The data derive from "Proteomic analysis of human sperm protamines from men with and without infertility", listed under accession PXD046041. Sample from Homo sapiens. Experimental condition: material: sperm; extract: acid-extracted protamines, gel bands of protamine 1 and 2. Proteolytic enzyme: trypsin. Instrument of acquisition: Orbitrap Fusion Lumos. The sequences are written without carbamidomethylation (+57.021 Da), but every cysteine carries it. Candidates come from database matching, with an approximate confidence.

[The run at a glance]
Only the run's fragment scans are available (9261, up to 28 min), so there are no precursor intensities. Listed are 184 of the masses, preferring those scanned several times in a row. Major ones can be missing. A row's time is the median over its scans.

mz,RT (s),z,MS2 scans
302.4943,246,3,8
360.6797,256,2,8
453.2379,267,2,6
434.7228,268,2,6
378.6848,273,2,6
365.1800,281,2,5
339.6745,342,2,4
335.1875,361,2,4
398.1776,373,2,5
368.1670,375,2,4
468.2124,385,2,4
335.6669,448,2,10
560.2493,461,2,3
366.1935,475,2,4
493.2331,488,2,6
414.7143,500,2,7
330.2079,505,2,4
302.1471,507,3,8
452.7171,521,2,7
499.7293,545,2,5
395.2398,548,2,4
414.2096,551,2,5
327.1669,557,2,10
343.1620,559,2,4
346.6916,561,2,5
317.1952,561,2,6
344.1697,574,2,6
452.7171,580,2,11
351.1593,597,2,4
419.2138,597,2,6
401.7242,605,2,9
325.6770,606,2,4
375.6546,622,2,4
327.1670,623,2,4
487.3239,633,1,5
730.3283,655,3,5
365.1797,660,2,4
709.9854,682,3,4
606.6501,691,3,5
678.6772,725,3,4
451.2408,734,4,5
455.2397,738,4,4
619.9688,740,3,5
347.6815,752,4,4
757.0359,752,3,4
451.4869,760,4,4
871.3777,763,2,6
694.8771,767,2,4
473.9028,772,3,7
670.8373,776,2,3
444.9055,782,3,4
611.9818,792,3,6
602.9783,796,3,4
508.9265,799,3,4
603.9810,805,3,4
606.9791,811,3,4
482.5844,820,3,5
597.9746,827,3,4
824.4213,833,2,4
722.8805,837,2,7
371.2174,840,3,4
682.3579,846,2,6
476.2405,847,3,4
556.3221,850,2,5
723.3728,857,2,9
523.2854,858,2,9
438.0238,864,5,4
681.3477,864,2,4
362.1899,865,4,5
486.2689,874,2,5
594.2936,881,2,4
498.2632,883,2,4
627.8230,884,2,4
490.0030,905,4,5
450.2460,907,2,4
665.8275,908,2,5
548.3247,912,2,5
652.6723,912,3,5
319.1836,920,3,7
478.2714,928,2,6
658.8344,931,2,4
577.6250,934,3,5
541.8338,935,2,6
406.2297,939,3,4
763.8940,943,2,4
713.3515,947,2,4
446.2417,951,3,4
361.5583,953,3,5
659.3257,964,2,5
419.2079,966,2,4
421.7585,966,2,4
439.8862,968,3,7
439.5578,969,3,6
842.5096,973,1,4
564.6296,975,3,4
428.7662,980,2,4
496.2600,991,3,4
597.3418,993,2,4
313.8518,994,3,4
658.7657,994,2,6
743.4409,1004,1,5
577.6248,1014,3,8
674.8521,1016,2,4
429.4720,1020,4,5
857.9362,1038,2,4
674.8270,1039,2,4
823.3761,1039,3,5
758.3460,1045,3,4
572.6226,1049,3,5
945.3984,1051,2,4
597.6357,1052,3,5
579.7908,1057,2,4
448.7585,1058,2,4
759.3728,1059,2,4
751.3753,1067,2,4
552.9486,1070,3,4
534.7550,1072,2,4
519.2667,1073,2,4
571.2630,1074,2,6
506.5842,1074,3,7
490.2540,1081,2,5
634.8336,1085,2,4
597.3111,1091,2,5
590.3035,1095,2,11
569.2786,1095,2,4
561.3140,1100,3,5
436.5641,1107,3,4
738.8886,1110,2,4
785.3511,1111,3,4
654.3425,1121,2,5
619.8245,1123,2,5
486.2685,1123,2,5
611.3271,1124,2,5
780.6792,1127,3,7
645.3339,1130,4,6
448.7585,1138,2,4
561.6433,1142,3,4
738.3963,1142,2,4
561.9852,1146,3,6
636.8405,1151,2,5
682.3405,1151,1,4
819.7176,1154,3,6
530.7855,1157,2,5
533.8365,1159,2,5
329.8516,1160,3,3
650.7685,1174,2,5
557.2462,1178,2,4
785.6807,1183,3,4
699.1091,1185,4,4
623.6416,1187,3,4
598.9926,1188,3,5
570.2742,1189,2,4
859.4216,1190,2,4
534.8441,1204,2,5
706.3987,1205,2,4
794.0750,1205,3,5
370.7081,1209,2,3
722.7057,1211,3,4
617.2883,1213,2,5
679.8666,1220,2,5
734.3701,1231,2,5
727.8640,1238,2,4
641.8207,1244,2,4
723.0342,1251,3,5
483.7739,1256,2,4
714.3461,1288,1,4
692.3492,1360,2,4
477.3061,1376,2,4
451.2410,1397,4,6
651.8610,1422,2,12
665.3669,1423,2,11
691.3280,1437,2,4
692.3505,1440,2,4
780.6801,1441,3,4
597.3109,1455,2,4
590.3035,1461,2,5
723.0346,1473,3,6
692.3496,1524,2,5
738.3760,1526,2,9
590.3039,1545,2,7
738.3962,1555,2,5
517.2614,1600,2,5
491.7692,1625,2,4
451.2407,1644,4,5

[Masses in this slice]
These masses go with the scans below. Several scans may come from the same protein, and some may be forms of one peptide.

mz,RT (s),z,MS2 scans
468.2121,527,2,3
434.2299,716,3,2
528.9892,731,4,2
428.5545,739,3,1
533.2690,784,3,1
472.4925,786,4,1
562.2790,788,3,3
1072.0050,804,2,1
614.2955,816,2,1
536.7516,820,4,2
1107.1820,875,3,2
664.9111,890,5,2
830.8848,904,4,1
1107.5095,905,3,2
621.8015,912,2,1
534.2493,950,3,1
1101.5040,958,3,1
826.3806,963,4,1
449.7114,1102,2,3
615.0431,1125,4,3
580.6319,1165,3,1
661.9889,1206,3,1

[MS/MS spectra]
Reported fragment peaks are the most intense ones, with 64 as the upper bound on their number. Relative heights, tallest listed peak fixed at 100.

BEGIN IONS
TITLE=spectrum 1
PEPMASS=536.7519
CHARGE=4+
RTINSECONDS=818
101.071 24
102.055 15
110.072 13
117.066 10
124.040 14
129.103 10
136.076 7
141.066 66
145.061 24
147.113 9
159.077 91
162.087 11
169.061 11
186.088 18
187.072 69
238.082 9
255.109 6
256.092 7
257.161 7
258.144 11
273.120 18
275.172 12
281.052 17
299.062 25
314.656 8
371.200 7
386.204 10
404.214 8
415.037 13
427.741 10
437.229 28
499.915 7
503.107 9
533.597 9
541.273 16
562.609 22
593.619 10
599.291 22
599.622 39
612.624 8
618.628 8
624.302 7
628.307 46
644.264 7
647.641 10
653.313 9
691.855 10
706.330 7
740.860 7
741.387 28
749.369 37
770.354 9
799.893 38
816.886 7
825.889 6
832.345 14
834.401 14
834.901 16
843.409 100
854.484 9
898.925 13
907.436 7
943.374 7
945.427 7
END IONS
Likeliest peptide: GESGQSTN[Deamidated]REQDLLSHEQK
ID confidence: high
Lower-ranked matches: GESGQSTNREQ[Deamidated]DLLSHEQK (very low)
The fragments leave the site open.
From: Semenogelin-1 (SEMG1, P04279)
Fragment matches for the leading candidate:
101.071	imm. Q
102.055	imm. E
110.072	imm. H
117.066	int. SG-CO
129.103	y1-H2O+
145.061	int. SG
147.113	y1+
159.077	a2+
169.061	b2-H2O+
186.088	int. GQ
187.072	b2+
255.109	int. SGQ-H2O
256.092	b3-H2O+
257.161	y2-H2O+
258.144	y2-NH3+
273.120	int. SGQ
275.172	y2+
314.656	y5++
371.200	y6++
386.204	y3-H2O+
404.214	y3+
427.741	y7++
499.915	y12+++
533.597	y13+++
541.273	y4+
562.609	y14+++
624.302	y16+++
628.307	y5+
653.313	y17+++
691.855	y11++
740.860	y12-NH3++
741.387	y6+
749.369	y12++
799.893	y13++
834.401	y14-H2O++
834.901	y14-NH3++
843.409	y14++
898.925	y15-NH3++
907.436	y15++

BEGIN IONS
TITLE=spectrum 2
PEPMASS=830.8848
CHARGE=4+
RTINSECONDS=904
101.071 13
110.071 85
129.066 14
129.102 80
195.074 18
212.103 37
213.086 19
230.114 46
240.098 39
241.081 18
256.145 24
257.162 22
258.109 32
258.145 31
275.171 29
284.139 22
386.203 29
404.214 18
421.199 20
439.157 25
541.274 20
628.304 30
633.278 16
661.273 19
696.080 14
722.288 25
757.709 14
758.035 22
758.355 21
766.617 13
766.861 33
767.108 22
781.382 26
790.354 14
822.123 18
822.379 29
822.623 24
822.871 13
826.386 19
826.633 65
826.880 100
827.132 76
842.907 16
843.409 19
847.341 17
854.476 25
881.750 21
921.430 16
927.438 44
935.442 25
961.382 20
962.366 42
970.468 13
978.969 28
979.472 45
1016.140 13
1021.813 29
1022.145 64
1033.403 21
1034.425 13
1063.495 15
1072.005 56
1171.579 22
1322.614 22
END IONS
Compared with scan 1, the neutral mass is about 1176.53 Da heavier. Recurring here: scan 1's y2+, y3+, y4+ and y5+.
Likeliest peptide: QEPWHGEN[Deamidated]AKGESGQSTNREQDLLSHEQK
ID confidence: moderate
From: Semenogelin-1 (SEMG1, P04279), if the peptide is right
Fragment matches:
101.071	a1+
110.071	imm. H
129.102	y1-H2O+
230.114	a2+
240.098	b2-H2O+
241.081	b2-NH3+
256.145	int. PW-CO
257.162	y2-H2O+
258.109	b2+
258.145	y2-NH3+
275.171	y2+
284.139	int. PW
386.203	y3-H2O+
404.214	y3+
421.199	int. PWH
439.157	int. HGEN[Deamidated]
541.274	y4+
628.304	y5+
661.273	b5-NH3+
722.288	int. PWHGEN[Deamidated]
757.709	y20+++
781.382	y21+++
826.386	p-H2O++++
826.633	p-NH3++++
826.880	p-NH3++++ iso1
827.132	p-NH3++++ iso2
842.907	y14++
843.409	y14++ iso1
847.341	b7-NH3+
854.476	y7+
881.750	y24+++
927.438	b25+++
935.442	y16++
961.382	b8-H2O+
962.366	b8-NH3+
970.468	y17-NH3++
978.969	y17++
979.472	y17++ iso1
1016.140	b27+++
1021.813	y27+++
1022.145	y27+++ iso1
1033.403	b9-NH3+
1063.495	y19-NH3++
1072.005	y19++
1171.579	y21++

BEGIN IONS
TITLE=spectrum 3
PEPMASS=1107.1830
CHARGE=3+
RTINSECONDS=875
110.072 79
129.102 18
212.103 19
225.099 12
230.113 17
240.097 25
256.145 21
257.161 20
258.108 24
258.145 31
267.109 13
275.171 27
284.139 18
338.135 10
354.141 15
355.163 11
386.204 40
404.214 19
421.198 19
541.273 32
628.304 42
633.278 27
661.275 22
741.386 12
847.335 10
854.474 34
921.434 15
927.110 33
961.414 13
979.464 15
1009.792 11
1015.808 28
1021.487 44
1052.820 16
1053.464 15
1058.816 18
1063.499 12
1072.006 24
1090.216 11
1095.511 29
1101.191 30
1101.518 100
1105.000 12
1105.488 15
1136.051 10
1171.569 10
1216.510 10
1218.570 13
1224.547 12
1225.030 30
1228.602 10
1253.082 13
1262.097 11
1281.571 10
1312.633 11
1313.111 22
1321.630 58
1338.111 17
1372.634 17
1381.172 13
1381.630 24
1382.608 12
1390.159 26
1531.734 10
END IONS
Compared with scan 1, this peptide measures about 1175.55 Da heavier. The peaks in common include that scan's y2+, y3+, y4+, y5+ and y6+.
Likeliest peptide: QEPWHGENAKGESGQSTNREQDLLSHEQK
ID confidence: high
From: Semenogelin-1 (SEMG1, P04279)
Fragment matches:
110.072	imm. H
129.102	y1-H2O+
225.099	int. SH
230.113	a2+
240.097	b2-H2O+
256.145	int. PW-CO
257.161	y2-H2O+
258.108	b2+
258.145	y2-NH3+
267.109	int. HE
275.171	y2+
284.139	int. PW
338.135	b3-NH3+
354.141	int. SHE
355.163	b3+
386.204	y3-H2O+
404.214	y3+
421.198	int. PWH
541.273	y4+
628.304	y5+
661.275	b5-NH3+
741.386	y6+
847.335	b7-NH3+
854.474	y7+
1021.487	y27+++
1063.499	y19-NH3++
1072.006	y19++
1136.051	y20++
1171.569	y21++
1225.030	b22-NH3++
1228.602	y22++
1281.571	b23-NH3++
1313.111	y24-NH3++
1321.630	y24++
1338.111	b24-NH3++
1381.630	b25-NH3++

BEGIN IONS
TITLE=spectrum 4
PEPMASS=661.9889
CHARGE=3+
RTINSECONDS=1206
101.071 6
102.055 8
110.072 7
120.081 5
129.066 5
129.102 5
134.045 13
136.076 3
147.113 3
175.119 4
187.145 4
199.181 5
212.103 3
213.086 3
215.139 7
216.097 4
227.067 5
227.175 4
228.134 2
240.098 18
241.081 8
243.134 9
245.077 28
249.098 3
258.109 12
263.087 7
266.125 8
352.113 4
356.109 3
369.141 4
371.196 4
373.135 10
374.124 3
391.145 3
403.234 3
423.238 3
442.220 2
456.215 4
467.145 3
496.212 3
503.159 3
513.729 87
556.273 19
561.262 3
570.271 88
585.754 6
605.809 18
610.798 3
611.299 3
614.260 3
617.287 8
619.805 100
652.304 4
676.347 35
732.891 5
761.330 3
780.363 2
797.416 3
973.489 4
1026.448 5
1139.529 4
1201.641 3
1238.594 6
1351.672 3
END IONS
Likeliest peptide: HQHGSHGGLDIVIIEQED
ID confidence: very high
From: Semenogelin-1 (SEMG1, P04279)
Fragment matches:
101.071	imm. Q
102.055	imm. E
110.072	imm. H
134.045	y1+
199.181	int. II-CO
215.139	int. IE-CO
227.175	int. II
228.134	int. GGL
240.098	int. EQ-H2O
243.134	int. IE
245.077	y2-H2O+
249.098	b2-NH3+
258.109	int. EQ
263.087	y2+
266.125	b2+
371.196	int. IEQ
373.135	y3-H2O+
374.124	y3-NH3+
391.145	y3+
456.215	b9++
503.159	y4-NH3+
513.729	b10++
561.262	b11-H2O++
570.271	b11++
610.798	b12-H2O++
611.299	b12-H2O++ iso1
619.805	b12++
676.347	b13++
732.891	b14++
797.416	b15++
1026.448	b10+
1139.529	b11+
1238.594	b12+
1351.672	b13+

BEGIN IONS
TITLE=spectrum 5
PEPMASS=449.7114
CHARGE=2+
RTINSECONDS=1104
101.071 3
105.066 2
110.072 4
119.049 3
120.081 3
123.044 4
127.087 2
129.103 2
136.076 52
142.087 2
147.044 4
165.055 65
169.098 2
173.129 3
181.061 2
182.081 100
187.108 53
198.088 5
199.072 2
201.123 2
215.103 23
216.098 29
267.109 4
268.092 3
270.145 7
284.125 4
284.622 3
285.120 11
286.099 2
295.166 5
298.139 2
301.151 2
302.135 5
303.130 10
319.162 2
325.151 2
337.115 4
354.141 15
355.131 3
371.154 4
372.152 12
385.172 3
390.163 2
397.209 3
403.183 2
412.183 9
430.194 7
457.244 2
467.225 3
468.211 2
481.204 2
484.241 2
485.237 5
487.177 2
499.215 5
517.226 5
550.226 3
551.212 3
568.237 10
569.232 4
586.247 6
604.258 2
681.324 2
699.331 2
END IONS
Likeliest peptide: DVSQSSIY
ID confidence: very high
From: Semenogelin-1 (SEMG1, P04279)
Fragment matches:
101.071	imm. Q
136.076	imm. Y
173.129	int. SI-CO
182.081	y1+
187.108	a2+
198.088	int. SQ-H2O
201.123	int. SI
215.103	b2+
216.098	int. SQ
284.125	b3-H2O+
285.120	int. SQS-H2O
295.166	y2+
302.135	b3+
303.130	int. SQS
390.163	int. SQSS
412.183	b4-H2O+
430.194	b4+
499.215	b5-H2O+
517.226	b5+
586.247	b6-H2O+
604.258	b6+
699.331	b7-H2O+

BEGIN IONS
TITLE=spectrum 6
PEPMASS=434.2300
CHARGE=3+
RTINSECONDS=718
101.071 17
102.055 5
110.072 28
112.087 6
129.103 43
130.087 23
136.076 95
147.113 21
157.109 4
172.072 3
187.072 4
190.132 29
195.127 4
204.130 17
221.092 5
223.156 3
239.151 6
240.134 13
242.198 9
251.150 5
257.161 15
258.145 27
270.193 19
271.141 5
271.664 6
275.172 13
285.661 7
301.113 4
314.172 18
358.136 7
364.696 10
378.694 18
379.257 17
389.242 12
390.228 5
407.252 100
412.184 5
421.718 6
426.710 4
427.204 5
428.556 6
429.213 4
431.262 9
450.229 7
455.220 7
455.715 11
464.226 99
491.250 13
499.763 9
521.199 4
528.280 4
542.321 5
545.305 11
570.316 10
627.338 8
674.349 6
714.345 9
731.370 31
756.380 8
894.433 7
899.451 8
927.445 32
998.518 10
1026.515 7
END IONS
Likeliest peptide: RLHYGENGVQK
ID confidence: very high
From: Semenogelin-1 (SEMG1, P04279)
Fragment matches:
101.071	imm. Q
102.055	imm. E
110.072	imm. H
112.087	imm. R-NH3
129.103	y1-H2O+
130.087	y1-NH3+
136.076	imm. Y
147.113	y1+
172.072	int. NG
187.072	int. GE
195.127	b3-H2O++
204.130	b3++
221.092	int. YG
223.156	int. LH-CO
242.198	a2+
251.150	int. LH
257.161	y2-H2O+
258.145	y2-NH3+
270.193	b2+
271.141	int. NGV
275.172	y2+
285.661	b4++
301.113	int. GEN
314.172	b5++
358.136	int. GENG
378.694	b6++
379.257	a3+
389.242	b3-H2O+
390.228	b3-NH3+
407.252	b3+
426.710	b7-H2O++
427.204	b7-NH3++
428.556	p-NH3+++
431.262	y4+
455.220	b8-H2O++
455.715	b8-NH3++
464.226	b8++
528.280	y5-NH3+
542.321	a4+
545.305	y5+
570.316	b4+
627.338	b5+
674.349	y6+
714.345	y7-NH3+
731.370	y7+
756.380	b6+
894.433	y8+
899.451	a8+
927.445	b8+
998.518	a9+
1026.515	b9+

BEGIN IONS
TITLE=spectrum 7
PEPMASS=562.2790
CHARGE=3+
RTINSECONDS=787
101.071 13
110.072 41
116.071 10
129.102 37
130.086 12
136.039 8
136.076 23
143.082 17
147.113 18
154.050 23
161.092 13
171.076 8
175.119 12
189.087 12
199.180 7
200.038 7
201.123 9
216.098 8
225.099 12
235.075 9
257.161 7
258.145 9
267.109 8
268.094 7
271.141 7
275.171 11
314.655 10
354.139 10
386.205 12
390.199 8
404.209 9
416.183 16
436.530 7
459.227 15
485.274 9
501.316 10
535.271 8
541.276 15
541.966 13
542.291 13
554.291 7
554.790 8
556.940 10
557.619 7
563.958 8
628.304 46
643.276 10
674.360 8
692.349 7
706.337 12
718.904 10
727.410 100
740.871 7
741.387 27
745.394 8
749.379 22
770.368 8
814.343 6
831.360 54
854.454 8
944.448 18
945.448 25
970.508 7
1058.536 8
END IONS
Against scan 3, the neutral mass is about 1634.71 Da lighter. Shared peaks include scan 3's y2+, y3+, y4+, y5+ and y6+.
Likeliest peptide: STNREQDLLSHEQK
ID confidence: very high
From: Semenogelin-1 (SEMG1, P04279)
Fragment matches:
101.071	imm. Q
110.072	imm. H
129.102	y1-H2O+
130.086	y1-NH3+
147.113	y1+
161.092	a2+
171.076	b2-H2O+
189.087	b2+
257.161	y2-H2O+
258.145	y2-NH3+
271.141	y4++
275.171	y2+
314.655	y5++
354.139	int. SHE
386.205	y3-H2O+
404.209	y3+
416.183	b7++
459.227	b4+
541.276	y4+
628.304	y5+
741.387	y6+
814.343	b7-NH3+
831.360	b7+
944.448	b8+

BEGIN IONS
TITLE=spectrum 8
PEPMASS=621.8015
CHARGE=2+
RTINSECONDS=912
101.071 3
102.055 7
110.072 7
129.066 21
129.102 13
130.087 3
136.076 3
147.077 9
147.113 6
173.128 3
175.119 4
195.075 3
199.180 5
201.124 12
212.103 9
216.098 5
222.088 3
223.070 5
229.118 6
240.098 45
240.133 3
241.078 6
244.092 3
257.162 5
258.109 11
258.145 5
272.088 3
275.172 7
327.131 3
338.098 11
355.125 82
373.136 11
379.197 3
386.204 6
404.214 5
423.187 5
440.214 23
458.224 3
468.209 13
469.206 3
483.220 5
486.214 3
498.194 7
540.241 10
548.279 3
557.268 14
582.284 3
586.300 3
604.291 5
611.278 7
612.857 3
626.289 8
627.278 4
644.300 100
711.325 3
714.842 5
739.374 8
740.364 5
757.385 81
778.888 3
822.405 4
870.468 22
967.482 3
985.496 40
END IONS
Compared with scan 7, this peptide measures about 442.23 Da lighter. Shared peaks include scan 7's y1+, y2+ and y3+.
Likeliest peptide: EQDLLSH[Oxidation]EQK
ID confidence: high
From: Semenogelin-1 (SEMG1, P04279)
Fragment matches:
101.071	imm. Q
102.055	a1+
110.072	imm. H
129.102	y1-H2O+
130.087	y1-NH3+
147.113	y1+
173.128	int. LS-CO
201.124	int. LS
216.098	int. QD-CO
229.118	int. DL
240.098	b2-H2O+
244.092	int. QD
257.162	y2-H2O+
258.109	b2+
258.145	y2-NH3+
275.172	y2+
355.125	b3-H2O+
373.136	b3+
379.197	y6++
386.204	y3-H2O+
404.214	y3+
468.209	b4-H2O+
483.220	int. LSH[Oxidation]E
498.194	int. SH[Oxidation]EQ
540.241	y4-NH3+
548.279	y9-H2O++
557.268	y4+
626.289	y5-H2O+
627.278	y5-NH3+
644.300	y5+
739.374	y6-H2O+
740.364	y6-NH3+
757.385	y6+
870.468	y7+
967.482	y8-H2O+
985.496	y8+

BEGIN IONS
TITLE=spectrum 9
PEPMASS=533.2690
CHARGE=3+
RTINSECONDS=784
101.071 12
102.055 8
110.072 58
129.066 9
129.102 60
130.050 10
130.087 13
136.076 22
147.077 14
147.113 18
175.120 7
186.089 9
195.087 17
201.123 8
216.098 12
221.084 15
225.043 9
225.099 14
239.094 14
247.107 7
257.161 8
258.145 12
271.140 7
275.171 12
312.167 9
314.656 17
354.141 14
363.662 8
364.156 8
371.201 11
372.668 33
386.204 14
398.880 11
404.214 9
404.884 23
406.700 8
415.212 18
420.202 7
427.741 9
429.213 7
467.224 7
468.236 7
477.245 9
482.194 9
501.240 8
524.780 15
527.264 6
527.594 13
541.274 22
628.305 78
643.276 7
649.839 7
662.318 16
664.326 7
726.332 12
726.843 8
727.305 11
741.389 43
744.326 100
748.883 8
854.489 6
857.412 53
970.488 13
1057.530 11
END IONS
Relative to scan 7, this peptide measures about 87.03 Da lighter. Recurring here: that scan's y1+, y2+, y3+, y4+, y4++, y5+, y5++ and y6+. Moved by the same mass, divided by the ion's charge: scan 7's b7+ to 744.326 (b6+ here), b7++ to 372.668 (b6++ here), b8+ to 857.412 (b7+ here).
Likeliest peptide: TNREQDLLSHEQK
ID confidence: very high
From: Semenogelin-1 (SEMG1, P04279)
Fragment matches:
101.071	imm. Q
102.055	imm. E
110.072	imm. H
129.102	y1-H2O+
130.087	y1-NH3+
147.113	y1+
201.123	int. LS
216.098	b2+
225.099	int. SH
257.161	y2-H2O+
258.145	y2-NH3+
271.140	y4++
275.171	y2+
314.656	y5++
354.141	int. SHE
363.662	b6-H2O++
364.156	b6-NH3++
371.201	y6++
372.668	b6++
386.204	y3-H2O+
404.214	y3+
420.202	b7-H2O++
427.741	y7++
429.213	b7++
467.224	int. LSHE
501.240	b4+
527.264	p-H2O+++
527.594	p-NH3+++
541.274	y4+
628.305	y5+
662.318	b11++
727.305	b6-NH3+
741.389	y6+
744.326	b6+
748.883	y12++
857.412	b7+
970.488	b8+
1057.530	b9+

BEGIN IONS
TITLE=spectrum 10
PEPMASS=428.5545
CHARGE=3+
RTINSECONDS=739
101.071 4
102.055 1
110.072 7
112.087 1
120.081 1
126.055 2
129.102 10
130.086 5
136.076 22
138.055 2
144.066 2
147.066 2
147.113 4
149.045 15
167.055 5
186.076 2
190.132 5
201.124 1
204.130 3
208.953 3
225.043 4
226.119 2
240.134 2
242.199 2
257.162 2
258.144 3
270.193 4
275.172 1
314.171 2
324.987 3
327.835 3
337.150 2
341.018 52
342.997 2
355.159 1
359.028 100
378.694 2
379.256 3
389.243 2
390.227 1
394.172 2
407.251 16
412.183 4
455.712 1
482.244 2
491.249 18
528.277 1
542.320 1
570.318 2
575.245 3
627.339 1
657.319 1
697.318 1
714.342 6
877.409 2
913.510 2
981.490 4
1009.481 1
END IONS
Compared with scan 6, this peptide measures about 17.03 Da lighter. Recurring here: scan 6's b3+, b3++, b4+, b5+, b5++, b6++, y1+ and y2+. Moved by the same mass, divided by the ion's charge: that scan's b8++ to 455.712, b9+ to 1009.481, y5+ to 528.277, y6+ to 657.319, y7+ to 714.342.
Likeliest peptide: RLHYGEN[Ammonia-loss]GVQK
ID confidence: moderate
From: Semenogelin-1 (SEMG1, P04279), if the peptide is right
Fragment matches:
101.071	imm. Q
102.055	imm. E
110.072	imm. H
112.087	imm. R-NH3
129.102	y1-H2O+
130.086	y1-NH3+
136.076	imm. Y
147.113	y1+
204.130	b3++
242.199	a2+
257.162	y2-H2O+
258.144	y2-NH3+
270.193	b2+
275.172	y2+
314.171	b5++
378.694	b6++
379.256	a3+
389.243	b3-H2O+
390.227	b3-NH3+
407.251	b3+
455.712	b8++
528.277	y5+
542.320	a4+
570.318	b4+
627.339	b5+
657.319	y6+
697.318	y7-NH3+
714.342	y7+
877.409	y8+
981.490	a9+
1009.481	b9+

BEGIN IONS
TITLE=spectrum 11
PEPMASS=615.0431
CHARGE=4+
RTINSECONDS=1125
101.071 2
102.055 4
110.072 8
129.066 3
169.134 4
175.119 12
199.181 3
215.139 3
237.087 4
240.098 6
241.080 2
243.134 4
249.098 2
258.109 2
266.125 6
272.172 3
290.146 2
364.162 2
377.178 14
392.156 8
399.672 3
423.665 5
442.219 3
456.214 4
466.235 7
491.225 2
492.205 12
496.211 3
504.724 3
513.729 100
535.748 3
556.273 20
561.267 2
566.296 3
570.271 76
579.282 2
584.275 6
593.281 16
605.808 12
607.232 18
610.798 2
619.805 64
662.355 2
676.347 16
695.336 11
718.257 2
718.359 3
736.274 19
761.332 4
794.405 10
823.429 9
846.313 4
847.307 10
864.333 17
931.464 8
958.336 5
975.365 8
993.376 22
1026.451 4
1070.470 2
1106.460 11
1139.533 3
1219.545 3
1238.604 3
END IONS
Relative to scan 4, this peptide measures about 473.20 Da heavier. Shared peaks include scan 4's b9++, b10+, b10++, b11+, b11++, b12+, b12++ and b13++. Moved by the same mass: scan 4's y1+ to 607.232 (y5+ here), y2+ to 736.274 (y6+ here), y3+ to 864.333 (y7+ here).
Likeliest peptide: HQHGSHGGLDIVIIEQEDDSDR
ID confidence: very high
From: Semenogelin-1 (SEMG1, P04279)
Fragment matches:
101.071	imm. Q
102.055	imm. E
110.072	imm. H
175.119	y1+
215.139	int. IE-CO
240.098	int. EQ-H2O
243.134	int. IE
249.098	b2-NH3+
258.109	int. EQ
266.125	b2+
290.146	y2+
377.178	y3+
399.672	b8++
423.665	y7-H2O++
456.214	b9++
492.205	y4+
504.724	b10-H2O++
513.729	b10++
561.267	b11-H2O++
570.271	b11++
607.232	y5+
610.798	b12-H2O++
619.805	b12++
676.347	b13++
718.257	y6-H2O+
736.274	y6+
847.307	y7-NH3+
864.333	y7+
975.365	y8-H2O+
993.376	y8+
1026.451	b10+
1106.460	y9+
1139.533	b11+
1219.545	y10+
1238.604	b12+

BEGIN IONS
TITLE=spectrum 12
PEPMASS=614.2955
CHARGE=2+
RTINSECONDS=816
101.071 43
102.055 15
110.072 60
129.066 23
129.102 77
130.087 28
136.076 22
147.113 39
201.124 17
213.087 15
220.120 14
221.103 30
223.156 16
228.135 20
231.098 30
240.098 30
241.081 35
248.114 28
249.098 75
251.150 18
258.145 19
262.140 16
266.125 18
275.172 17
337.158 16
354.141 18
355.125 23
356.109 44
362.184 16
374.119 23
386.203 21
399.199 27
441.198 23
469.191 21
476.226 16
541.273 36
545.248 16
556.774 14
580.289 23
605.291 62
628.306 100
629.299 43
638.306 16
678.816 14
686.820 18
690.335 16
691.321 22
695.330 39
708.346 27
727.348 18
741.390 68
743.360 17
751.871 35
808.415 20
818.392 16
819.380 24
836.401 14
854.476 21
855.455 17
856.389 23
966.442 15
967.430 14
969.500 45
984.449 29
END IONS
Relative to scan 1, this peptide measures about 916.40 Da lighter. Shared peaks include scan 1's y1+, y2+, y4+, y5+ and y6+.
Likeliest peptide: EQ[Deamidated]DLLSHEQK
ID confidence: high
From: Semenogelin-1 (SEMG1, P04279)
Fragment matches:
101.071	imm. Q
102.055	a1+
110.072	imm. H
129.102	y1-H2O+
130.087	y1-NH3+
147.113	y1+
231.098	a2+
241.081	b2-H2O+
258.145	y2-NH3+
275.172	y2+
354.141	int. SHE
356.109	b3-H2O+
374.119	b3+
386.203	y3-H2O+
469.191	b4-H2O+
541.273	y4+
605.291	p-H2O++
628.306	y5+
741.390	y6+
854.476	y7+
969.500	y8+

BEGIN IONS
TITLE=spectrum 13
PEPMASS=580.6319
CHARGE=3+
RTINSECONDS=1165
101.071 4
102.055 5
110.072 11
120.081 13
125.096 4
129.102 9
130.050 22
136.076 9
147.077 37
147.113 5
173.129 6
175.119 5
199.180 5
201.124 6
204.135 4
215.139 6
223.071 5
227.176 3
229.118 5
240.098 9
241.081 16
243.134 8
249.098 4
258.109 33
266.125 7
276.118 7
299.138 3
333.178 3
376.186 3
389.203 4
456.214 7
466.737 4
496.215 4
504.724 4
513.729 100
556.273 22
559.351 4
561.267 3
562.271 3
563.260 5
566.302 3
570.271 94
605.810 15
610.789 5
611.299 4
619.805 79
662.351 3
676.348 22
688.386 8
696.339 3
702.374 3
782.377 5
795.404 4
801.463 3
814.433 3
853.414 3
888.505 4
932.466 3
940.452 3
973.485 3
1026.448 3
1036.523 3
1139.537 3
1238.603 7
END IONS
Compared with scan 4, this peptide measures about 244.07 Da lighter. The peaks in common include that scan's b9++, b10+, b10++, b11+, b11++, b12+, b12++ and b13++. Moved by the same mass: scan 4's y3+ to 147.077 (y1+ here).
Likeliest peptide: HQHGSHGGLDIVIIEQ
ID confidence: very high
From: Semenogelin-1 (SEMG1, P04279)
Fragment matches:
101.071	imm. Q
102.055	imm. E
110.072	imm. H
130.050	y1-NH3+
147.077	y1+
199.180	int. II-CO
201.124	int. LD-CO
215.139	int. IE-CO
227.176	int. II
229.118	int. LD
243.134	int. IE
249.098	b2-NH3+
258.109	y2-H2O+
266.125	b2+
276.118	y2+
389.203	y3+
456.214	b9++
504.724	b10-H2O++
513.729	b10++
561.267	b11-H2O++
570.271	b11++
619.805	b12++
676.348	b13++
1026.448	b10+
1139.537	b11+
1238.603	b12+

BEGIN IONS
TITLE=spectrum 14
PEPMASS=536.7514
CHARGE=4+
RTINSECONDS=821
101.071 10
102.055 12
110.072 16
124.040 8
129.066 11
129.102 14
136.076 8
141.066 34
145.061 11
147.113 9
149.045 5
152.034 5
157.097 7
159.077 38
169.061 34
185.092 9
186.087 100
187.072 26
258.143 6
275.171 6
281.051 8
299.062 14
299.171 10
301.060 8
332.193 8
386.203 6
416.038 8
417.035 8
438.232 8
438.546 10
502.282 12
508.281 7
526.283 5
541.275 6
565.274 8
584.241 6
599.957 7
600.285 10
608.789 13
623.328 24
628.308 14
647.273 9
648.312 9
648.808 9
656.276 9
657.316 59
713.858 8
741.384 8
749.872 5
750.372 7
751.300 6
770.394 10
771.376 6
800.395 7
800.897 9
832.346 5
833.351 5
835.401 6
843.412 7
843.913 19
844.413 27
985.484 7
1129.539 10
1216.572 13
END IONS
Likeliest peptide: GESGQSTN[Deamidated]REQDLLSHEQK
ID confidence: low
Lower-ranked matches: GESGQSTNREQ[Deamidated]DLLSHEQK (low)
The fragments leave the site open.
From: Semenogelin-1 (SEMG1, P04279), if the peptide is right
Fragment matches for the leading candidate:
101.071	imm. Q
102.055	imm. E
110.072	imm. H
129.102	y1-H2O+
147.113	y1+
159.077	a2+
169.061	b2-H2O+
187.072	b2+
258.143	y2-NH3+
275.171	y2+
386.203	y3-H2O+
541.275	y4+
628.308	y5+
647.273	b7+
741.384	y6+
843.412	y14++

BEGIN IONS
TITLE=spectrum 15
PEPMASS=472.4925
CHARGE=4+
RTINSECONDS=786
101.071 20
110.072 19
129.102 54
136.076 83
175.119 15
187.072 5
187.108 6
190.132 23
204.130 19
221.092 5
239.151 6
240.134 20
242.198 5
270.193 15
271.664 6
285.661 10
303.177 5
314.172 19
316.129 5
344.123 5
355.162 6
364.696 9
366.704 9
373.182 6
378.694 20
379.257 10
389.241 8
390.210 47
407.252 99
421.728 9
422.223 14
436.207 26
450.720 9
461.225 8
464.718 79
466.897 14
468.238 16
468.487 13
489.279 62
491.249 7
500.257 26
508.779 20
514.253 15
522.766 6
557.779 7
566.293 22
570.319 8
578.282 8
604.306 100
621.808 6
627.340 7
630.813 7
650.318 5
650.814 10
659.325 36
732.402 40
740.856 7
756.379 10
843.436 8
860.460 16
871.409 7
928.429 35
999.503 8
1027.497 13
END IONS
Against scan 6, the neutral mass is about 586.27 Da heavier. The peaks in common include that scan's b3+, b3++, b4+, b4++, b5+, b5++, b6+ and b6++.
Likeliest peptide: RLHYGEN[Deamidated]GVQKDVSQR
ID confidence: very high
From: Semenogelin-1 (SEMG1, P04279)
Fragment matches:
101.071	imm. Q
110.072	imm. H
136.076	imm. Y
175.119	y1+
187.072	int. GE
187.108	int. VS
204.130	b3++
221.092	int. YG
242.198	a2+
270.193	b2+
285.661	b4++
303.177	y2+
314.172	b5++
366.704	y6++
373.182	y3-NH3+
378.694	b6++
379.257	a3+
389.241	b3-H2O+
390.210	y3+
407.252	b3+
421.728	y7-H2O++
422.223	y7-NH3++
436.207	b7++
464.718	b8++
466.897	b12+++
468.238	p-NH3++++
468.487	p-NH3++++ iso1
489.279	y4+
508.779	y9++
514.253	b9++
557.779	y10-NH3++
566.293	y10++
570.319	b4+
578.282	b10++
604.306	y5+
621.808	y11-H2O++
627.340	b5+
630.813	y11++
650.318	y12-H2O++
650.814	y12-NH3++
659.325	y12++
732.402	y6+
740.856	y13++
756.379	b6+
843.436	y7-NH3+
860.460	y7+
871.409	b7+
928.429	b8+
999.503	a9+
1027.497	b9+

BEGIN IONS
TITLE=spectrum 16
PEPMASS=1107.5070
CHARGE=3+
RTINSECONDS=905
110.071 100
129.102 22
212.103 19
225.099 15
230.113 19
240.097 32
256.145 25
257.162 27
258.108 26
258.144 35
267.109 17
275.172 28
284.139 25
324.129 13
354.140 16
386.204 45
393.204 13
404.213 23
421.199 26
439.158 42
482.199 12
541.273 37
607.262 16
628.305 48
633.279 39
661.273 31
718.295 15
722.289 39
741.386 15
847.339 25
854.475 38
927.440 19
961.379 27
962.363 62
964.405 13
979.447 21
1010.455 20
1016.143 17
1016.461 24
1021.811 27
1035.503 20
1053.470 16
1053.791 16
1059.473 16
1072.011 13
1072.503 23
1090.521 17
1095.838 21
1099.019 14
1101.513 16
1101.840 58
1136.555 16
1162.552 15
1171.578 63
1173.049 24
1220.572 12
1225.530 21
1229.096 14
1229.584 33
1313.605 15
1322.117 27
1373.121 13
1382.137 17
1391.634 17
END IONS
Relative to scan 3, the neutral mass is about 0.97 Da heavier. The peaks in common include that scan's y2+, y3+, y4+, y5+, y6+, y7+, y19++ and y21++. Shifted by that mass, divided by the ion's charge: scan 3's y22++ to 1229.096, y24++ to 1322.117, y27+++ to 1021.811.
Likeliest peptide: QEPWHGEN[Deamidated]AKGESGQSTNREQDLLSHEQK
ID confidence: low
Lower-ranked matches: QEPWHGENAKGESGQSTN[Deamidated]REQDLLSHEQK (very low); QEPWHGENAKGESGQ[Deamidated]STNREQDLLSHEQK (very low); QEPWHGENAKGESGQSTNREQ[Deamidated]DLLSHEQK (very low)
The fragments leave the site open.
From: Semenogelin-1 (SEMG1, P04279)
Fragment matches for the leading candidate:
110.071	imm. H
129.102	y1-H2O+
225.099	int. SH
230.113	a2+
240.097	b2-H2O+
256.145	int. PW-CO
257.162	y2-H2O+
258.108	b2+
258.144	y2-NH3+
267.109	int. HE
275.172	y2+
284.139	int. PW
324.129	int. HGE
354.140	int. SHE
386.204	y3-H2O+
404.213	y3+
421.199	int. PWH
439.158	int. HGEN[Deamidated]
482.199	int. SHEQ
541.273	y4+
607.262	int. PWHGE
628.305	y5+
661.273	b5-NH3+
718.295	b6-NH3+
722.289	int. PWHGEN[Deamidated]
741.386	y6+
847.339	b7-NH3+
854.475	y7+
961.379	b8-H2O+
962.363	b8-NH3+
1021.811	y27+++
1072.011	y19++
1101.513	p-H2O+++
1101.840	p-NH3+++
1162.552	y21-H2O++
1171.578	y21++
1220.572	y22-NH3++
1225.530	b22-NH3++
1229.096	y22++
1313.605	y24-NH3++
1322.117	y24++
1382.137	b25-NH3++

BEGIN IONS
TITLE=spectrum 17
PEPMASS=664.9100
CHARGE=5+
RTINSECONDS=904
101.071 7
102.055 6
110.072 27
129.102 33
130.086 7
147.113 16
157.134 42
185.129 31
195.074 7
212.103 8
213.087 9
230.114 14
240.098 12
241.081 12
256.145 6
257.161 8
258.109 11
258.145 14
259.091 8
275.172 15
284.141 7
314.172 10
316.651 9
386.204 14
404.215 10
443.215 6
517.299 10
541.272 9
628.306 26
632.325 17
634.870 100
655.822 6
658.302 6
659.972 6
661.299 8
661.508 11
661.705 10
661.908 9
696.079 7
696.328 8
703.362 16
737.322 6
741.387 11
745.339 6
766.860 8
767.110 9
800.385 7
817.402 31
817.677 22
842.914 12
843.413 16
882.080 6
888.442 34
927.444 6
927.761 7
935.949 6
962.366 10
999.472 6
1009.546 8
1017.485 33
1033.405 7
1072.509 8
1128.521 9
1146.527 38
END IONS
Likeliest peptide: QEPWHGENAKGESGQSTN[Deamidated]REQDLLSHEQK
ID confidence: very low
Lower-ranked matches: QEPWHGENAKGESGQSTNREQ[Deamidated]DLLSHEQK (very low); QEPWHGENAKGESGQ[Deamidated]STNREQDLLSHEQK (very low); QEPWHGEN[Deamidated]AKGESGQSTNREQDLLSHEQK (very low)
The fragments leave the site open.
From: Semenogelin-1 (SEMG1, P04279)
Fragment matches for the leading candidate:
101.071	a1+
102.055	imm. E
110.072	imm. H
129.102	y1-H2O+
130.086	y1-NH3+
147.113	y1+
230.114	a2+
240.098	b2-H2O+
241.081	b2-NH3+
257.161	y2-H2O+
258.109	b2+
258.145	y2-NH3+
275.172	y2+
386.204	y3-H2O+
404.215	y3+
541.272	y4+
628.306	y5+
661.508	p-NH3^5
661.705	p-NH3^5 iso1
661.908	p-NH3^5 iso2
696.328	y18+++
741.387	y6+
843.413	y14++
935.949	y16++

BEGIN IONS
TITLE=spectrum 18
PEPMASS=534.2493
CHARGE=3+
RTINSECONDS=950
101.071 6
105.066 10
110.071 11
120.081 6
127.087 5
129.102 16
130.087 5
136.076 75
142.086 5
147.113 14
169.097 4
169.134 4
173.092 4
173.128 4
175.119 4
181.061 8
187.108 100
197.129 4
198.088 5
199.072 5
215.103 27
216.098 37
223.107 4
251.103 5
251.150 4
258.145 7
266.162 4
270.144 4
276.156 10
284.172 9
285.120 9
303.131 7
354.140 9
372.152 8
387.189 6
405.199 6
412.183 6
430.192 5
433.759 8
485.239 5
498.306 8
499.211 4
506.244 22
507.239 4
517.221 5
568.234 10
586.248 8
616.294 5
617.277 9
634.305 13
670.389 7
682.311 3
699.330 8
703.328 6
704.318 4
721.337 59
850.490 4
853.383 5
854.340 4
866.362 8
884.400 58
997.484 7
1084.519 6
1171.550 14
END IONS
Relative to scan 5, this peptide measures about 702.32 Da heavier. Shared peaks include that scan's b2+, b4+ and b5+. Moved by the same mass: scan 5's y1+ to 884.400 (y7+ here), y2+ to 997.484 (y8+ here).
Likeliest peptide: DVSQSSIYSQTEEK
ID confidence: very high
From: Semenogelin-1 (SEMG1, P04279)
Fragment matches:
101.071	imm. Q
129.102	y1-H2O+
130.087	y1-NH3+
136.076	imm. Y
147.113	y1+
187.108	a2+
198.088	int. SQ-H2O
215.103	b2+
216.098	int. SQ
223.107	int. YS-CO
251.103	int. YS
258.145	y2-H2O+
276.156	y2+
285.120	int. SQS-H2O
303.131	int. SQS
387.189	y3-H2O+
405.199	y3+
412.183	b4-H2O+
430.192	b4+
499.211	b5-H2O+
506.244	y4+
517.221	b5+
586.248	b6-H2O+
616.294	y5-H2O+
617.277	y5-NH3+
634.305	y5+
699.330	b7-H2O+
703.328	y6-H2O+
721.337	y6+
884.400	y7+
997.484	y8+
1084.519	y9+
1171.550	y10+

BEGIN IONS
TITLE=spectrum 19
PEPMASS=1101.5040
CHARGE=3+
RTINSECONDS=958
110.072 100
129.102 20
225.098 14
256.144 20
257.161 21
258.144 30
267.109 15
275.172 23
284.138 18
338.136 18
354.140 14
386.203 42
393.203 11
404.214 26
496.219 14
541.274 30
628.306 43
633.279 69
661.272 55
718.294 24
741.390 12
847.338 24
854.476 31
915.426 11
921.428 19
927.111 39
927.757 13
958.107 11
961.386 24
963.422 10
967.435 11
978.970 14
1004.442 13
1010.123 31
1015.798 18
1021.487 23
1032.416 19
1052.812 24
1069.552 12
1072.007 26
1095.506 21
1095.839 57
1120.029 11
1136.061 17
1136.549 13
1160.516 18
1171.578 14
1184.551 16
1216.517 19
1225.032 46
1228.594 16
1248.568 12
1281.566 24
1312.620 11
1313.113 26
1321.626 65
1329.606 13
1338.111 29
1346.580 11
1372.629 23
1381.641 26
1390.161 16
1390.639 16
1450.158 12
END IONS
Compared with scan 3, this peptide measures about 17.04 Da lighter. Shared peaks include scan 3's y6+, y7+, y19++, y20++, y21++, y22++, y24++ and y27+++.
Likeliest peptide: [Gln->pyro-Glu]-QEPWHGENAKGESGQSTNREQDLLSHEQK
ID confidence: very high
From: Semenogelin-1 (SEMG1, P04279)
Fragment matches:
110.072	imm. H
129.102	y1-H2O+
225.098	int. SH
256.144	int. PW-CO
257.161	y2-H2O+
258.144	y2-NH3+
267.109	int. HE
275.172	y2+
284.138	int. PW
338.136	b3+
354.140	int. SHE
386.203	y3-H2O+
404.214	y3+
541.274	y4+
628.306	y5+
633.279	a5+
661.272	b5+
718.294	b6+
741.390	y6+
847.338	b7+
854.476	y7+
961.386	b8+
978.970	y17++
1021.487	y27+++
1032.416	b9+
1072.007	y19++
1095.506	p-H2O+++
1095.839	p-NH3+++
1136.061	y20++
1160.516	b10+
1171.578	y21++
1216.517	b22-NH3++
1225.032	b22++
1228.594	y22++
1281.566	b23++
1312.620	y24-H2O++
1313.113	y24-NH3++
1321.626	y24++
1329.606	b24-NH3++
1338.111	b24++
1346.580	b12+
1372.629	b25-H2O++
1390.161	y25++
1450.158	b26++

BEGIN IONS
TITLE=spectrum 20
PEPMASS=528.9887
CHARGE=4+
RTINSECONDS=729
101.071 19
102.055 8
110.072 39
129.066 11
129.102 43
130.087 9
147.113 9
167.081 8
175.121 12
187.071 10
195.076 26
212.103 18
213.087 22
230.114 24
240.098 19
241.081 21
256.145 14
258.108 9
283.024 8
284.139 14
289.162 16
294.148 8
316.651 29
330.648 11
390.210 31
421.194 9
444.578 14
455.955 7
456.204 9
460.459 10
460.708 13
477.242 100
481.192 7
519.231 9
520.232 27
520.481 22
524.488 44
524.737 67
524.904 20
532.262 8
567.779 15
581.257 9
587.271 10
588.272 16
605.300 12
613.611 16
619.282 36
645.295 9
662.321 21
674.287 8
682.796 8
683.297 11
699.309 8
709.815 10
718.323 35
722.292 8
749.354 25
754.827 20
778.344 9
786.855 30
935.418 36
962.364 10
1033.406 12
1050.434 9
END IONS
Against scan 3, the neutral mass is about 1206.60 Da lighter. The peaks in common include that scan's b2+. Shifted by that mass, divided by the ion's charge: scan 3's y24++ to 718.323 (y14++ here), y27+++ to 619.282 (y17+++ here).
Likeliest peptide: QEPWHGEN[Deamidated]AKGESGQSTNR
ID confidence: high
From: Semenogelin-1 (SEMG1, P04279)
Fragment matches:
101.071	a1+
102.055	imm. E
110.072	imm. H
175.121	y1+
187.071	int. GE
230.114	a2+
240.098	b2-H2O+
241.081	b2-NH3+
256.145	int. PW-CO
258.108	b2+
284.139	int. PW
289.162	y2+
294.148	y5-H2O++
330.648	b5-H2O++
390.210	y3+
477.242	y4+
481.192	b8-H2O++
524.488	p-H2O++++
524.737	p-NH3++++
524.904	y15+++
532.262	y10++
567.779	y11++
581.257	b10-NH3++
588.272	y5-NH3+
605.300	y5+
619.282	y17+++
645.295	y6-NH3+
662.321	y6+
674.287	b12-NH3++
682.796	b12++
683.297	b12++ iso1
709.815	y14-NH3++
718.323	y14++
722.292	int. PWHGEN[Deamidated]
749.354	y7+
754.827	b14++
778.344	y15-NH3++
786.855	y15++
935.418	y9+
962.364	b8-NH3+
1033.406	b9-NH3+
1050.434	b9+

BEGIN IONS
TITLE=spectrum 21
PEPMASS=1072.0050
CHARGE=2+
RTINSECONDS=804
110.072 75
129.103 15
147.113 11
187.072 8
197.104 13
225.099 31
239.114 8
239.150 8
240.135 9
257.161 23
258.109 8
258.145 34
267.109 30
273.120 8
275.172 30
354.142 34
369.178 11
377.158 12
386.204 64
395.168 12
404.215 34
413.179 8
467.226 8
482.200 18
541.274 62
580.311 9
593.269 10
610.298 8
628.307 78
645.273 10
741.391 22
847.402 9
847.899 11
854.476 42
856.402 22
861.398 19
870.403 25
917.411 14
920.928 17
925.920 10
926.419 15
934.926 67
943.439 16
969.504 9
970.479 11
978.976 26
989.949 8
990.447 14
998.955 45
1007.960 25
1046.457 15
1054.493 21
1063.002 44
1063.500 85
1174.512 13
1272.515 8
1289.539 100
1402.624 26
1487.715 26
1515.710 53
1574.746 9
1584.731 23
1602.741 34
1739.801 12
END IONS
Against scan 1, this peptide measures about 0.98 Da lighter. The peaks in common include scan 1's b2+, y1+, y2+, y3+, y4+, y5+ and y6+.
Likeliest peptide: GESGQSTNREQDLLSHEQK
ID confidence: very high
From: Semenogelin-1 (SEMG1, P04279)
Fragment matches:
110.072	imm. H
129.103	y1-H2O+
147.113	y1+
187.072	b2+
197.104	int. SH-CO
225.099	int. SH
239.114	int. HE-CO
257.161	y2-H2O+
258.109	int. EQ
258.145	y2-NH3+
267.109	int. HE
273.120	int. SGQ
275.172	y2+
354.142	int. SHE
377.158	int. HEQ-H2O
386.204	y3-H2O+
395.168	int. HEQ
404.215	y3+
467.226	int. LSHE
482.200	int. SHEQ
541.274	y4+
610.298	y5-H2O+
628.307	y5+
645.273	b12++
741.391	y6+
854.476	y7+
861.398	b16-H2O++
870.403	b16++
917.411	b9+
925.920	b17-H2O++
926.419	b17-NH3++
934.926	b17++
969.504	y8+
978.976	y17++
989.949	b18-H2O++
990.447	b18-NH3++
998.955	b18++
1046.457	b10+
1063.002	p-H2O++
1063.500	p-NH3++
1174.512	b11+
1272.515	b12-NH3+
1289.539	b12+
1402.624	b13+
1487.715	a14+
1515.710	b14+
1574.746	a15+
1584.731	b15-H2O+
1602.741	b15+
1739.801	b16+

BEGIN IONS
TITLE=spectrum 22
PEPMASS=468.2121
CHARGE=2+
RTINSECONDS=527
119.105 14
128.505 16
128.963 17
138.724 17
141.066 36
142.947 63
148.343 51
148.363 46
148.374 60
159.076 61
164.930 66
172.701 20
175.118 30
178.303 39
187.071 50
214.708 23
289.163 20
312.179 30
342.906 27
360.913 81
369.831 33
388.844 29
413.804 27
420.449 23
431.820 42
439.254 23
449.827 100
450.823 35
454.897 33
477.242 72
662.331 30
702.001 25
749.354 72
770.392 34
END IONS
Relative to scan 20, this peptide measures about 1177.52 Da lighter. The peaks in common include scan 20's y1+, y2+, y4+, y6+ and y7+.
Likeliest peptide: GESGQSTNR
ID confidence: very high
From: Semenogelin-1 (SEMG1, P04279)
Fragment matches:
159.076	a2+
175.118	y1+
187.071	b2+
289.163	y2+
477.242	y4+
662.331	y6+
749.354	y7+

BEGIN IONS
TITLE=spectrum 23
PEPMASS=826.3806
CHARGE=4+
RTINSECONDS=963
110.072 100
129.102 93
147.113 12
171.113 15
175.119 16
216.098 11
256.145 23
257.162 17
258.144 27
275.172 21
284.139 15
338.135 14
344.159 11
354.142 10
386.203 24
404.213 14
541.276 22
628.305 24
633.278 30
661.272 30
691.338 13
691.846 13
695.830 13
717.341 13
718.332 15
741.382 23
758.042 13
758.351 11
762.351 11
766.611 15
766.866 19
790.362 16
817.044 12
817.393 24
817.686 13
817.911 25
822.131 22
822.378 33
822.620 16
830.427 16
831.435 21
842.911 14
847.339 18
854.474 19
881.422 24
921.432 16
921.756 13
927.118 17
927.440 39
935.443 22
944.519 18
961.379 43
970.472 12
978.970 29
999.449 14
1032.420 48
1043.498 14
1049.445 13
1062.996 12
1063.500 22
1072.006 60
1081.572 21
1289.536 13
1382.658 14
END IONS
The same neutral mass as scan 19, at another charge and at about the same time. Recurring here: scan 19's y2+, y3+, y4+, y5+, y6+, y7+, y17++ and y19++.
Likeliest peptide: [Gln->pyro-Glu]-QEPWHGENAKGESGQSTNREQDLLSHEQK
ID confidence: very high
From: Semenogelin-1 (SEMG1, P04279)
Fragment matches:
110.072	imm. H
129.102	y1-H2O+
147.113	y1+
216.098	int. QS
256.145	int. PW-CO
257.162	y2-H2O+
258.144	y2-NH3+
275.172	y2+
284.139	int. PW
338.135	b3+
354.142	int. SHE
386.203	y3-H2O+
404.213	y3+
541.276	y4+
628.305	y5+
633.278	a5+
661.272	b5+
691.846	y11++
741.382	y6+
822.131	p-NH3++++
822.378	p-NH3++++ iso1
842.911	y14++
847.339	b7+
854.474	y7+
881.422	y24+++
921.432	b25+++
927.118	y25+++
935.443	y16++
961.379	b8+
970.472	y17-NH3++
978.970	y17++
1032.420	b9+
1043.498	y18++
1062.996	y19-H2O++
1063.500	y19-NH3++
1072.006	y19++

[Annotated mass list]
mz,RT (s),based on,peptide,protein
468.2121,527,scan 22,GESGQSTNR,SEMG1
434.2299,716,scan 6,RLHYGENGVQK,SEMG1
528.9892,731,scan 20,QEPWHGEN[Deamidated]AKGESGQSTNR,SEMG1
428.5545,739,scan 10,RLHYGEN[Ammonia-loss]GVQK (uncertain),"SEMG1, if the peptide is right"
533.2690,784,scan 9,TNREQDLLSHEQK,SEMG1
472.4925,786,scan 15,RLHYGEN[Deamidated]GVQKDVSQR,SEMG1
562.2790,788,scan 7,STNREQDLLSHEQK,SEMG1
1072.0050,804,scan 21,GESGQSTNREQDLLSHEQK,SEMG1
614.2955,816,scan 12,EQ[Deamidated]DLLSHEQK,SEMG1
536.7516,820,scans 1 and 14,GESGQSTN[Deamidated]REQDLLSHEQK (site uncertain),SEMG1
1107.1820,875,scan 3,QEPWHGENAKGESGQSTNREQDLLSHEQK,SEMG1
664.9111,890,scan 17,QEPWHGENAKGESGQSTN[Deamidated]REQDLLSHEQK (site uncertain),SEMG1
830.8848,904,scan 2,QEPWHGEN[Deamidated]AKGESGQSTNREQDLLSHEQK (uncertain),"SEMG1, if the peptide is right"
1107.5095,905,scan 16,QEPWHGEN[Deamidated]AKGESGQSTNREQDLLSHEQK (site uncertain),SEMG1
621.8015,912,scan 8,EQDLLSH[Oxidation]EQK,SEMG1
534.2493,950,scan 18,DVSQSSIYSQTEEK,SEMG1
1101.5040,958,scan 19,[Gln->pyro-Glu]-QEPWHGENAKGESGQSTNREQDLLSHEQK,SEMG1
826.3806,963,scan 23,[Gln->pyro-Glu]-QEPWHGENAKGESGQSTNREQDLLSHEQK,SEMG1
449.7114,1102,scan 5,DVSQSSIY,SEMG1
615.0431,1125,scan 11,HQHGSHGGLDIVIIEQEDDSDR,SEMG1
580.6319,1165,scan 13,HQHGSHGGLDIVIIEQ,SEMG1
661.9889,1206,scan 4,HQHGSHGGLDIVIIEQED,SEMG1

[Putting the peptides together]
- Scans 1, 3, 4, 5, 6, 7, 8, 9, 11, 12, 13, 15, 16, 17, 18, 19, 20, 21, 22 and 23: 14 peptides of Semenogelin-1 (SEMG1, P04279). These scans cover residues 297-321, 357-372, 395-423 and 426-447 of its 462 residues. Scans 2, 10 and 14 may belong here too.